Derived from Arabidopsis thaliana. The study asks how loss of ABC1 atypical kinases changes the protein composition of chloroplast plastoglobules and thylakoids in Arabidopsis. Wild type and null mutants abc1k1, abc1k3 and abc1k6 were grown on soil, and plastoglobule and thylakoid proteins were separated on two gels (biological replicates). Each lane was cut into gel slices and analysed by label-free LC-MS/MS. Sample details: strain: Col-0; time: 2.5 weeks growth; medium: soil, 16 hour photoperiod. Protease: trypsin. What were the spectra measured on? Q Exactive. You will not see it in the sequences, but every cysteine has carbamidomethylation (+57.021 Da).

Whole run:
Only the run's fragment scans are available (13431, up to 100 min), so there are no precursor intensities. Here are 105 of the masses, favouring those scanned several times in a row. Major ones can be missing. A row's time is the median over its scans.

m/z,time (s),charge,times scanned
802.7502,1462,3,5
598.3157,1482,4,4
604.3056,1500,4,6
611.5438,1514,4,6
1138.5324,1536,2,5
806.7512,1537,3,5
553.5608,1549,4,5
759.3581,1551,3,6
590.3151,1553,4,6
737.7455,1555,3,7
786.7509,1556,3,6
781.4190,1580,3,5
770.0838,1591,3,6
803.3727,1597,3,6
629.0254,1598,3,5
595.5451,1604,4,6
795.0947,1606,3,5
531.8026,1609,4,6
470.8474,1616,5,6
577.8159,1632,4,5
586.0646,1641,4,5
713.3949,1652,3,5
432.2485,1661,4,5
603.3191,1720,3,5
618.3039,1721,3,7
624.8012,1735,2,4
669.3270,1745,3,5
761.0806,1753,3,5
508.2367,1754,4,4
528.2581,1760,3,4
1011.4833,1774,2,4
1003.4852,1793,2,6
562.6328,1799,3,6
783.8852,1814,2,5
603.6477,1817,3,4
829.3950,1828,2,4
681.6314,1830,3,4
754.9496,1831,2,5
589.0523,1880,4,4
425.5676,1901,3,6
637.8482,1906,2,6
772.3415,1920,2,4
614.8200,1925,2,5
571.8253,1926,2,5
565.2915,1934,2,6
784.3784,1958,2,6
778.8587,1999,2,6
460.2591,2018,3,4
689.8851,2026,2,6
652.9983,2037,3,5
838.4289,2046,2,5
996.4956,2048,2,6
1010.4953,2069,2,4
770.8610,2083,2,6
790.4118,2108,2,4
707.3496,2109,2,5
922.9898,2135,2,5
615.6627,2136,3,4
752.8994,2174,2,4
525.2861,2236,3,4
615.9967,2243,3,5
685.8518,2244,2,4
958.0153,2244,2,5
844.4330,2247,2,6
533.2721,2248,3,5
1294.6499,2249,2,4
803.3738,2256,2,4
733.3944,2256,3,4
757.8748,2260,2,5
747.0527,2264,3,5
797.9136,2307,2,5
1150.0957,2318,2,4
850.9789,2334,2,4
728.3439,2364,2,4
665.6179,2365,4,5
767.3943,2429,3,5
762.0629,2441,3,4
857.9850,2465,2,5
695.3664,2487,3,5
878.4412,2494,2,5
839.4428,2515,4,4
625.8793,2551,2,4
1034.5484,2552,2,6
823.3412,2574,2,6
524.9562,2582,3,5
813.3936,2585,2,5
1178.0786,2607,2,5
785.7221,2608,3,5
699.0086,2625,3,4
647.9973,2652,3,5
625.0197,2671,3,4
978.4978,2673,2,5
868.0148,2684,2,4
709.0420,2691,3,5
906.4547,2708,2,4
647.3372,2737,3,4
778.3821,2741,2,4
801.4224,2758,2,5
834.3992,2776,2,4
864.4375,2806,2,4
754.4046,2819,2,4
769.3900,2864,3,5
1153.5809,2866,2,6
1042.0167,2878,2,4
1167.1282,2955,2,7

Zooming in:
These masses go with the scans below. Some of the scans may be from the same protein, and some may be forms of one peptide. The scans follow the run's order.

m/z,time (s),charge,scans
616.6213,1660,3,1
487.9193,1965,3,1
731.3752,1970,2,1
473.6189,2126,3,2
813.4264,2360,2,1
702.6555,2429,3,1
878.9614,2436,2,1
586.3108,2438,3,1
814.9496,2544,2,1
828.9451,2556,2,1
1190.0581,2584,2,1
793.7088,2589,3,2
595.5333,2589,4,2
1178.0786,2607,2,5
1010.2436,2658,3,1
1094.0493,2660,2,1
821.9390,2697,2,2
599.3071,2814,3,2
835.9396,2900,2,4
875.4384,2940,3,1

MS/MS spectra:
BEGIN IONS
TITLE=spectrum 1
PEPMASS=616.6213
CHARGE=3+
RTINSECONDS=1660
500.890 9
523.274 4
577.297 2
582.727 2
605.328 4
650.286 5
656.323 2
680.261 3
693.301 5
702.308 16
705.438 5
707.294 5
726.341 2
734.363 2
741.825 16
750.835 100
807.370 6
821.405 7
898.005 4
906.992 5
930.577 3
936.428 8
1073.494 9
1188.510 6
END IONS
Annotated peaks: 500.890 is y15+++, 605.328 is y7, 650.286 is y13-NH3++, 680.261 is internal PSQDHD, 693.301 is y14-H2O++, 702.308 is y14++, 734.363 is y8, 741.825 is y15-H2O++, 750.835 is y15++, 807.370 is y16++, 821.405 is y9, 936.428 is y10, 1073.494 is y11, 1188.510 is y12
Assignment: FSIPSQDHDSEGAASATK
Chance of being right: 99%

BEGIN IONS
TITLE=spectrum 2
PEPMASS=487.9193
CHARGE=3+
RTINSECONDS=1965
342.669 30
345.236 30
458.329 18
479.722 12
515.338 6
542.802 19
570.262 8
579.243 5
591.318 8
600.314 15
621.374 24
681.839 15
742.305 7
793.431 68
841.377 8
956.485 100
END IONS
Annotated peaks: 542.802 is y9++, 570.262 is internal YDKY, 600.314 is y10++, 621.374 is y5, 681.839 is y11++, 793.431 is y7, 841.377 is b7, 956.485 is y8
Assignment: VYDKYGDYIGIR
Chance of being right: 99%

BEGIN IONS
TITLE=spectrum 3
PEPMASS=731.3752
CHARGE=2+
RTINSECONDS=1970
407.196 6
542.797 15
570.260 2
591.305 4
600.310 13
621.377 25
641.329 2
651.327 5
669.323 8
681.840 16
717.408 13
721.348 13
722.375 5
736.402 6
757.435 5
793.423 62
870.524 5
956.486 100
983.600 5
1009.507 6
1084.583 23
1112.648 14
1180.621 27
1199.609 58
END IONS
Same neutral mass as scan 2, in a different charge state and at about the same time. The peaks in common include scan 2's y5, y7, y8, y9++, y10++ and y11++.
Annotated peaks: 407.196 is internal YDK, 542.797 is y9++, 570.260 is internal YDKY, 591.305 is y10-H2O++, 600.310 is y10++, 621.377 is y5, 641.329 is a5, 669.323 is b5, 681.840 is y11++, 722.375 is precursor-H2O++, 736.402 is y6, 793.423 is y7, 956.486 is y8, 1084.583 is y9, 1199.609 is y10
Assignment: VYDKYGDYIGIR
Chance of being right: 99%

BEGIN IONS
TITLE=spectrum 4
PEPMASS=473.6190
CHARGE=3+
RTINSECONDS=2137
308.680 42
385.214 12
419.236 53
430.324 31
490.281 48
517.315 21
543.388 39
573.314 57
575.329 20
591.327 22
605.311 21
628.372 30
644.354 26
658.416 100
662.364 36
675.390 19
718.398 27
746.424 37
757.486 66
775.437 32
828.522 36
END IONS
Annotated peaks: 490.281 is b5, 543.388 is y5, 573.314 is b6-H2O, 591.327 is b6, 644.354 is b7-H2O, 658.416 is y6, 662.364 is b7, 757.486 is y7, 828.522 is y8
Assignment: HAPIATAVDIGILK
Chance of being right: 90%

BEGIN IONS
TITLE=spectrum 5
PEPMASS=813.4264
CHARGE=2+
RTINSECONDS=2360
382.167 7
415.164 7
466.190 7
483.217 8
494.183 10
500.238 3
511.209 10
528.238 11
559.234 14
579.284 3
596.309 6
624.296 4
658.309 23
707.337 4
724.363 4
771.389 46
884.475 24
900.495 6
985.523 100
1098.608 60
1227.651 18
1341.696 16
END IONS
Annotated peaks: 528.238 is b5, 559.234 is y5, 624.296 is b6-NH3, 658.309 is y6, 724.363 is b7-H2O, 771.389 is y7, 884.475 is y8, 985.523 is y9, 1098.608 is y10, 1227.651 is y11, 1341.696 is y12
Assignment: IGNNEITILVN(-nh3)DAEK
Chance of being right: 70%

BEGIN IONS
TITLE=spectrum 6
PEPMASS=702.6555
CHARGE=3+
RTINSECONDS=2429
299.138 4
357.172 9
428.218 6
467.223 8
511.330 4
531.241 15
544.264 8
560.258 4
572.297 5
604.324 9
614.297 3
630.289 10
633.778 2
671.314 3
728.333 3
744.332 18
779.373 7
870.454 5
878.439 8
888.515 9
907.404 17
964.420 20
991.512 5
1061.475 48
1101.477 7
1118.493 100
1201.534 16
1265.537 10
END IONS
Annotated peaks: 357.172 is b3, 428.218 is b4, 467.223 is y3, 531.241 is y8++, 614.297 is b5, 630.289 is y4, 671.314 is b6, 728.333 is b7, 744.332 is y5, 907.404 is y6, 964.420 is y7, 1061.475 is y8, 1101.477 is y9-NH3, 1118.493 is y9, 1201.534 is y10-CH4SO, 1265.537 is y10
Assignment: NLEAWGGLM(ox)GPGYNYYER
Chance of being right: 99%

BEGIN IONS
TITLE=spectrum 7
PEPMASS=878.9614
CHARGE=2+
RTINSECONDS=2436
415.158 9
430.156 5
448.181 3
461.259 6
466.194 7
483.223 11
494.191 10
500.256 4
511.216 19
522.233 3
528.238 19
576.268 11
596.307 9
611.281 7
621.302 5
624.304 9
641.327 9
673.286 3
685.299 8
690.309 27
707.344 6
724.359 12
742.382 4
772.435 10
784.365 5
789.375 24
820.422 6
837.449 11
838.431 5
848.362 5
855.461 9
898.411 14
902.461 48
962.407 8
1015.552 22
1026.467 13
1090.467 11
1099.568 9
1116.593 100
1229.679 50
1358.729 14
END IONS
Annotated peaks: 415.158 is internal GNNE, 430.156 is internal NDAE, 511.216 is b5-NH3, 528.238 is b5, 576.268 is y5, 624.304 is b6-NH3, 641.327 is b6, 673.286 is y6-NH3, 690.309 is y6, 724.359 is b7-H2O, 742.382 is b7, 789.375 is y7, 837.449 is b8-H2O, 838.431 is b8-NH3, 855.461 is b8, 902.461 is y8, 1015.552 is y9, 1099.568 is y10-NH3, 1116.593 is y10, 1229.679 is y11, 1358.729 is y12
Assignment: IGNNEITILVNDAEKN
Chance of being right: 99%

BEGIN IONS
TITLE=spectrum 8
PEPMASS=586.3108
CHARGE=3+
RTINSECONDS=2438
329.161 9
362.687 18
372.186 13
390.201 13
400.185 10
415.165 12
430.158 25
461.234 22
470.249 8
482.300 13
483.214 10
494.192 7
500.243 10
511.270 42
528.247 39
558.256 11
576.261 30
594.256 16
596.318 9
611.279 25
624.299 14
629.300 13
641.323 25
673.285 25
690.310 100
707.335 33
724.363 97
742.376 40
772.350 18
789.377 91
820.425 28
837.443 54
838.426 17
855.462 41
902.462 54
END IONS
Same neutral mass as scan 7, at another charge and at about the same time. Recurring here: that scan's b5, b6, b7, b8, y5, y6, y7 and y8.
Annotated peaks: 372.186 is y3-H2O, 390.201 is y3, 400.185 is internal VNDA, 430.158 is internal NDAE, 461.234 is y4, 528.247 is b5, 558.256 is y5-H2O, 576.261 is y5, 624.299 is b6-NH3, 641.323 is b6, 673.285 is y6-NH3, 690.310 is y6, 724.363 is b7-H2O, 742.376 is b7, 772.350 is y7-NH3, 789.377 is y7, 837.443 is b8-H2O, 838.426 is b8-NH3, 855.462 is b8, 902.462 is y8
Assignment: IGNNEITILVNDAEKN
Chance of being right: 99%

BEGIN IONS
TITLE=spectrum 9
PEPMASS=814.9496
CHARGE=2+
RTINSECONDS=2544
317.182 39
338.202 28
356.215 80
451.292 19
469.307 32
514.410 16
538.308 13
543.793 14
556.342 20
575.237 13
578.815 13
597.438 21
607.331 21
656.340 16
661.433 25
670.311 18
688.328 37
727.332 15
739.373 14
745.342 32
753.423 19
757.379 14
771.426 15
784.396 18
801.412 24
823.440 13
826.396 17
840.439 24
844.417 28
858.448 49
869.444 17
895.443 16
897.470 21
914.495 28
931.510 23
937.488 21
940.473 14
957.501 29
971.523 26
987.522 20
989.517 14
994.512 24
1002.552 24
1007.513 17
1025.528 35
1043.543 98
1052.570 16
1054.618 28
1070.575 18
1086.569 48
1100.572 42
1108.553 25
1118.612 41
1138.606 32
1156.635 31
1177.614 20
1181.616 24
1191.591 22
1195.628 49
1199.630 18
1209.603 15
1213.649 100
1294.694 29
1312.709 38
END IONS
Annotated peaks: 317.182 is y3, 338.202 is b3-H2O, 356.215 is b3, 451.292 is b4-H2O, 469.307 is b4, 556.342 is b5, 753.423 is b7-H2O, 771.426 is b7, 840.439 is b8-H2O, 858.448 is b8, 897.470 is b9-H2O, 1025.528 is b10-H2O, 1043.543 is b10, 1138.606 is b11-H2O, 1156.635 is b11, 1195.628 is b12-H2O, 1213.649 is b12, 1294.694 is b13-H2O, 1312.709 is b13
Assignment: EIILSTNSGQIGVLAN
Chance of being right: 99%

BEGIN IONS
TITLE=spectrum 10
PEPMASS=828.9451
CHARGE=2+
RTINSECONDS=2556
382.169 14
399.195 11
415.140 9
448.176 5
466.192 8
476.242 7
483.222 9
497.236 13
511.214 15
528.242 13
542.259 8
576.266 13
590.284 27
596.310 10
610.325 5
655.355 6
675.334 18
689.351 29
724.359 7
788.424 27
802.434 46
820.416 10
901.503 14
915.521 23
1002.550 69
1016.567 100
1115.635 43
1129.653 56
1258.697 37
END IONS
Annotated peaks: no ion series assigned
Assignment: none found

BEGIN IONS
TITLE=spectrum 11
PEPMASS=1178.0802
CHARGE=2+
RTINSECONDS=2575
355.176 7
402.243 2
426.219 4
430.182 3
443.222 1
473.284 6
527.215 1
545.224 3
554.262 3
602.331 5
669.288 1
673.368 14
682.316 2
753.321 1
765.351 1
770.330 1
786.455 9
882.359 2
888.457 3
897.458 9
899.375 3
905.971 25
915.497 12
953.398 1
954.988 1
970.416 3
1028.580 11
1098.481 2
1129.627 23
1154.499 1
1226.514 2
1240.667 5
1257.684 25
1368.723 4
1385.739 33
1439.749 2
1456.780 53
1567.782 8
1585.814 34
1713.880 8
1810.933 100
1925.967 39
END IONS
Annotated peaks: 402.243 is y3, 473.284 is y4, 527.215 is b5-H2O, 545.224 is b5, 554.262 is internal PQEAQ, 602.331 is y5, 673.368 is y6, 682.316 is internal PQEAQQ, 770.330 is b7, 786.455 is y7, 882.359 is b8-NH3, 897.458 is y16-NH3++, 899.375 is b8, 905.971 is y16++, 915.497 is y8, 953.398 is b9-NH3, 970.416 is b9, 1028.580 is y9, 1098.481 is b10, 1129.627 is y10, 1226.514 is b11, 1240.667 is y11-NH3, 1257.684 is y11, 1368.723 is y12-NH3, 1385.739 is y12, 1439.749 is y13-NH3, 1456.780 is y13, 1585.814 is y14, 1713.880 is y15, 1810.933 is y16, 1925.967 is y17
Assignment: NSDIDPQEAQQTLEIAEANLR
Chance of being right: 99%

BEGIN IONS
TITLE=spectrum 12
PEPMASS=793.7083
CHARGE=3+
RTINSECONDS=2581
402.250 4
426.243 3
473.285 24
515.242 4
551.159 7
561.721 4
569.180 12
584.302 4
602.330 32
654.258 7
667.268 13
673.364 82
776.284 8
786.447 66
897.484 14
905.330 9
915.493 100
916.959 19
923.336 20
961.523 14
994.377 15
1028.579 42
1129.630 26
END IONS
Compared with scan 11, this peptide measures about 23.96 Da heavier. Shared peaks include scan 11's y3, y4, y5, y6, y7, y8, y9 and y10. Moved by the same mass: that scan's b5 to 569.180, b8 to 923.336, b9 to 994.377.
Annotated peaks: 402.250 is y3, 473.285 is y4, 569.180 is b5, 602.330 is y5, 673.364 is y6, 776.284 is b7-H2O, 786.447 is y7, 897.484 is y8-H2O, 905.330 is b8-H2O, 915.493 is y8, 923.336 is b8, 994.377 is b9, 1028.579 is y9, 1129.630 is y10
Assignment: NSDIDPQEAQQTLEIAEANLR, carrying an aluminium ion in place of three protons (+23.958 Da) at an undetermined site
Chance of being right: 90%

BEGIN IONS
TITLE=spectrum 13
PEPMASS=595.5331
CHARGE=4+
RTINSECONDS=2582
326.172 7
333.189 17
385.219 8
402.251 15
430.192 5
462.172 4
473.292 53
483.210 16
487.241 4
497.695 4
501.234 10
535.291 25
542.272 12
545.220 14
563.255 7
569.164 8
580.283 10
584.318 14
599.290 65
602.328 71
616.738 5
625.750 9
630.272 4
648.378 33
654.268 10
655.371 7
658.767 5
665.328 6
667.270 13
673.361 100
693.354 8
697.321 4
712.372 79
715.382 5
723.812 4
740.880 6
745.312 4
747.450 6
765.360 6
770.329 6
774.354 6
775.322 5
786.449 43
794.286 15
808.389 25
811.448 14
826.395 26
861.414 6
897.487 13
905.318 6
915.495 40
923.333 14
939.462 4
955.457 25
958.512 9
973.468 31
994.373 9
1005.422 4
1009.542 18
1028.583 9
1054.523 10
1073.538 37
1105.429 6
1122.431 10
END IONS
Same neutral mass as scan 12, in a different charge state and at about the same time. A modification may sit on another residue here, which would move the fragments between the two sites. Recurring here: that scan's b9, y3, y4, y5, y6, y7, y8 and y9.
Annotated peaks: 326.172 is internal IDP, 385.219 is y3-NH3, 402.251 is y3, 430.192 is b4, 473.292 is y4, 545.220 is b5, 584.318 is y5-H2O, 602.328 is y5, 673.361 is y6, 770.329 is b7, 786.449 is y7, 897.487 is y8-H2O, 905.318 is b8-H2O, 915.495 is y8, 923.333 is b8, 994.373 is b9, 1028.583 is y9, 1122.431 is b10
Assignment: NSDIDPQEAQQTLEIAEANLR with an aluminium ion in place of three protons (+23.958 Da) (unlocalised)
Chance of being right: 90%

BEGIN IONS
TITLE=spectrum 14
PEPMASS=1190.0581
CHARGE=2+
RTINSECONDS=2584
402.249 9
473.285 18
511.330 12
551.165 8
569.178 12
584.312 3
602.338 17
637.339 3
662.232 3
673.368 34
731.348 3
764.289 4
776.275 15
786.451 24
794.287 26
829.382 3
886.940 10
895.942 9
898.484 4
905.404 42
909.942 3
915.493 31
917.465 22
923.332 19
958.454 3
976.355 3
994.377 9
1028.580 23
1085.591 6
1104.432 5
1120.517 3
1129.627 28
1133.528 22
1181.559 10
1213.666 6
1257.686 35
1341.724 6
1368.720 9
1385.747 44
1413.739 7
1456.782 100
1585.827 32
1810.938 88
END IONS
The same neutral mass as scan 12, in a different charge state and at about the same time. Shared peaks include scan 12's b9, y3, y4, y6, y7, y8, y9 and y10.
Annotated peaks: 402.249 is y3, 473.285 is y4, 551.165 is b5-H2O, 569.178 is b5, 584.312 is y5-H2O, 673.368 is y6, 786.451 is y7, 794.287 is b7, 915.493 is y8, 923.332 is b8, 976.355 is b9-H2O, 994.377 is b9, 1028.580 is y9, 1104.432 is b10-H2O, 1129.627 is y10, 1257.686 is y11, 1368.720 is y12-NH3, 1385.747 is y12, 1456.782 is y13, 1585.827 is y14, 1810.938 is y16
Assignment: NSDIDPQEAQQTLEIAEANLR + an aluminium ion in place of three protons (+23.958 Da) (site open)
Chance of being right: 90%

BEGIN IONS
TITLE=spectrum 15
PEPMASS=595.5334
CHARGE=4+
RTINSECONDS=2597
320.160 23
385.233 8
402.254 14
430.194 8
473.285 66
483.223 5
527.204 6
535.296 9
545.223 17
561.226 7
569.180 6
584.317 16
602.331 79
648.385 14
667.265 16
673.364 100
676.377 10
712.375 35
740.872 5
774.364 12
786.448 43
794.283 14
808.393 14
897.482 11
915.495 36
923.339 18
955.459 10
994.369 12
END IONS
Same precursor as scan 13 and at about the same time. A modification may sit on another residue here, which would move the fragments between the two sites. The peaks in common include scan 13's b8, b9, y3, y4, y5, y6, y7 and y8.
Annotated peaks: 402.254 is y3, 430.194 is b4, 473.285 is y4, 569.180 is b5, 584.317 is y5-H2O, 602.331 is y5, 673.364 is y6, 786.448 is y7, 794.283 is b7, 897.482 is y8-H2O, 915.495 is y8, 923.339 is b8, 994.369 is b9
Assignment: NSDIDPQEAQQTLEIAEANLR with an aluminium ion in place of three protons (+23.958 Da) (unlocalised)
Chance of being right: 90%

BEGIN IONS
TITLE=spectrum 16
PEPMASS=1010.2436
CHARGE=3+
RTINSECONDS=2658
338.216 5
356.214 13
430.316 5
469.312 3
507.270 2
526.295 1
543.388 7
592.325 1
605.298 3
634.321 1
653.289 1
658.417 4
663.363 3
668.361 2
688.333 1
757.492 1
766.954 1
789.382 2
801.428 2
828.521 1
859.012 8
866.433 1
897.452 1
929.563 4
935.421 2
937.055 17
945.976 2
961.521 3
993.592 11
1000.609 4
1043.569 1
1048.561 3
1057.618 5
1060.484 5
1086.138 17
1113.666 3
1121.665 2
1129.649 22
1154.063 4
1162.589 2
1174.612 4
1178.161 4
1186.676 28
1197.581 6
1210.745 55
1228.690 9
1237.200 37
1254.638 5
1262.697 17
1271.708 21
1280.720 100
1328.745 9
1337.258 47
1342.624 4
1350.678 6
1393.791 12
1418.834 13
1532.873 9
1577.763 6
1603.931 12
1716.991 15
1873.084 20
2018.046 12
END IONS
Relative to scan 4, this peptide measures about 1609.87 Da heavier. The peaks in common include that scan's y5, y6, y7 and y8.
Annotated peaks: 356.214 is b3, 543.388 is y5, 658.417 is y6, 757.492 is y7, 766.954 is y15++, 828.521 is y8, 859.012 is y17++, 897.452 is b9-H2O, 929.563 is y9, 937.055 is y19++, 993.592 is y20++, 1000.609 is y10, 1057.618 is y21++, 1086.138 is y22++, 1113.666 is y11, 1129.649 is y23++, 1178.161 is y24-NH3++, 1186.676 is y24++, 1210.745 is y12, 1228.690 is y25-NH3++, 1237.200 is y25++, 1271.708 is y26-H2O++, 1280.720 is y26++, 1328.745 is b27++, 1337.258 is y27++, 1393.791 is y28++, 1418.834 is y14, 1532.873 is y15, 1603.931 is y16, 1716.991 is y17, 1873.084 is y19
Assignment: EIILSTNSGQIGVLANHAPIATAVDIGILK
Chance of being right: 99%

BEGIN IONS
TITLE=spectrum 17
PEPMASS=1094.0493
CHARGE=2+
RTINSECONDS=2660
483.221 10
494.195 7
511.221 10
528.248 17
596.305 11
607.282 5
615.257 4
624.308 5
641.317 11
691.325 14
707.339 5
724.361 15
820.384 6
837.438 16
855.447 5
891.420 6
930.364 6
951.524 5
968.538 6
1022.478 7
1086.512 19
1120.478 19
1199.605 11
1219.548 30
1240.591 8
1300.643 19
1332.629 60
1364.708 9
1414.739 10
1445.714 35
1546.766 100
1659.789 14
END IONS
Against scan 8, this peptide measures about 430.17 Da heavier. Shared peaks include that scan's b5, b6 and b8. Moved by the same mass: that scan's y3 to 820.384 (y7 here), y4 to 891.420 (y8 here), y6 to 1120.478 (y10 here), y7 to 1219.548 (y11 here), y8 to 1332.629 (y12 here).
Annotated peaks: 511.221 is b5-NH3, 528.248 is b5, 624.308 is b6-NH3, 641.317 is b6, 691.325 is y6, 724.361 is b7-H2O, 820.384 is y7, 837.438 is b8-H2O, 855.447 is b8, 891.420 is y8, 951.524 is b9-NH3, 968.538 is b9, 1120.478 is y10, 1219.548 is y11, 1332.629 is y12, 1445.714 is y13, 1546.766 is y14
Assignment: IGNNEITILVNDAEKNSDID
Chance of being right: 90%

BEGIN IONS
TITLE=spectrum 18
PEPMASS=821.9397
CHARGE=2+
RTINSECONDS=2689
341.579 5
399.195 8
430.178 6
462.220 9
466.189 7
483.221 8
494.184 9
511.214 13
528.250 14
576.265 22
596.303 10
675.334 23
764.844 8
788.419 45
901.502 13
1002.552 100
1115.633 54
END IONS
Relative to scan 7, the neutral mass is about 114.04 Da lighter. Shifted by that mass: scan 7's y5 to 462.220 (y4 here), y6 to 576.265 (y5 here), y7 to 675.334 (y6 here), y8 to 788.419 (y7 here), y9 to 901.502 (y8 here).
Annotated peaks: 462.220 is y4, 511.214 is b5-NH3, 576.265 is y5, 675.334 is y6, 788.419 is y7, 901.502 is y8, 1002.552 is y9, 1115.633 is y10
Assignment: IGNNEITILVNDAEK
Chance of being right: 99%

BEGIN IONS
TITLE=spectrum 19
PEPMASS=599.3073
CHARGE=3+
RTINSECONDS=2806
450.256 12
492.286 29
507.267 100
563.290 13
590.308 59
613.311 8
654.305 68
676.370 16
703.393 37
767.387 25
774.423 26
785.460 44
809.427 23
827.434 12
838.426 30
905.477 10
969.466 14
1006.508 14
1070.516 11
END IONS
Annotated peaks: 507.267 is y5, 590.308 is y6-CH4SO, 613.311 is b5, 654.305 is y6, 703.393 is y7-CH4SO, 767.387 is y7, 774.423 is y8-CH4SO, 809.427 is b7-H2O, 838.426 is y8, 969.466 is y9, 1070.516 is y10
Assignment: LANQWLTMALM(ox)GGFAR
Chance of being right: 90%

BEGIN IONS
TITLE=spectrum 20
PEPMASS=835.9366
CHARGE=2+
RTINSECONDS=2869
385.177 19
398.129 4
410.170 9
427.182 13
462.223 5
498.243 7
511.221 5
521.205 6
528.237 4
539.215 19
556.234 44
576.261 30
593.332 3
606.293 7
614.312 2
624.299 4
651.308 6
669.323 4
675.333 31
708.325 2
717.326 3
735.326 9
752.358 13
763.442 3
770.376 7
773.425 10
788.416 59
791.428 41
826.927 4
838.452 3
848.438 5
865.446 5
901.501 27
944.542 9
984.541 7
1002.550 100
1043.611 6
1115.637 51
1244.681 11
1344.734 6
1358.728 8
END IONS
Annotated peaks: 410.170 is b4-NH3, 462.223 is y4, 539.215 is b5-NH3, 556.234 is b5, 576.261 is y5, 651.308 is b6-H2O, 669.323 is b6, 675.333 is y6, 752.358 is b7-H2O, 770.376 is b7, 788.416 is y7, 826.927 is precursor-H2O++, 865.446 is b8-H2O, 901.501 is y8, 984.541 is y9-H2O, 1002.550 is y9, 1115.637 is y10, 1244.681 is y11, 1358.728 is y12
Assignment: (fo)-IGNNEITILVNDAEK
Chance of being right: 35%

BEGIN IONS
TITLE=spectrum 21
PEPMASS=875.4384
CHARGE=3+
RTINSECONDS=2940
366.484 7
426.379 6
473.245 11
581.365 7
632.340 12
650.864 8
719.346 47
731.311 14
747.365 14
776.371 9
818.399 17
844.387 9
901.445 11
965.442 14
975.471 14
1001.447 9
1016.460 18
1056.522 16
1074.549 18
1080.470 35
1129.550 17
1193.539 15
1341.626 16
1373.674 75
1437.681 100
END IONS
Annotated peaks: 473.245 is internal PFID, 581.365 is internal PGTLLV, 632.340 is y5, 719.346 is y12++, 731.311 is b8-H2O, 747.365 is y6, 818.399 is y7, 844.387 is b9-H2O, 901.445 is y8-CH4SO, 965.442 is y8, 975.471 is b10, 1056.522 is b11-H2O, 1074.549 is b11, 1080.470 is y9, 1129.550 is y10-CH4SO, 1193.539 is y10, 1373.674 is y12-CH4SO, 1437.681 is y12
Assignment: SEYGGPGTLLVIPFIDM(ox)ADTLNER
Chance of being right: 90%

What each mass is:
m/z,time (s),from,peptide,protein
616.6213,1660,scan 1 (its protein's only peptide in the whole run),FSIPSQDHDSEGAASATK,CHCH domain-containing protein (A0A178V4Q4) (rests on one peptide)
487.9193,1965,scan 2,VYDKYGDYIGIR,PLAT2
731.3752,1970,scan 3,VYDKYGDYIGIR,PLAT2
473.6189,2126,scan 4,HAPIATAVDIGILK,atpE
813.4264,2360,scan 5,IGNNEITILVN(-nh3)DAEK (uncertain),"atpE, if the peptide is right"
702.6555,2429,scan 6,NLEAWGGLM(ox)GPGYNYYER,PLAT2
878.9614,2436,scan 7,IGNNEITILVNDAEKN,atpE
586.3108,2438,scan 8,IGNNEITILVNDAEKN,atpE
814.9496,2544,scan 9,EIILSTNSGQIGVLAN,atpE
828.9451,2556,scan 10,unlabelled,-
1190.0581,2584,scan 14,NSDIDPQEAQQTLEIAEANLR with an aluminium ion in place of three protons (+23.958 Da); the site is not settled,atpE
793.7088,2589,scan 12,"NSDIDPQEAQQTLEIAEANLR, carrying an aluminium ion in place of three protons (+23.958 Da) at an undetermined site",atpE
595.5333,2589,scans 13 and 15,"NSDIDPQEAQQTLEIAEANLR plus an aluminium ion in place of three protons (+23.958 Da), site not determined",atpE
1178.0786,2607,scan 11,NSDIDPQEAQQTLEIAEANLR,atpE
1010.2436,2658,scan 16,EIILSTNSGQIGVLANHAPIATAVDIGILK,atpE
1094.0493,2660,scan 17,IGNNEITILVNDAEKNSDID,atpE
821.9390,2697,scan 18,IGNNEITILVNDAEK,atpE
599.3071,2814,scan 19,LANQWLTMALM(ox)GGFAR,atpE
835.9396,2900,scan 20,(fo)-IGNNEITILVNDAEK (only a guess),"atpE, if the peptide is right"
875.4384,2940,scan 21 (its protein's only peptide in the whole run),SEYGGPGTLLVIPFIDM(ox)ADTLNER,PRIN2 (rests on one peptide)

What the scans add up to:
- Scans 2, 3 and 6: 2 peptides of PLAT domain-containing protein 2 (PLAT2, Q9SIE7). These scans cover residues 55-84 of its 183 residues.
- Scans 4, 7, 8, 9, 11, 12, 13, 14, 15, 16, 17, 18 and 19: 8 peptides of ATP synthase epsilon chain, chloroplastic (atpE, P09468). These scans cover residues 21-50 and 53-104 of its 132 residues. Scans 5 and 20 may belong here too.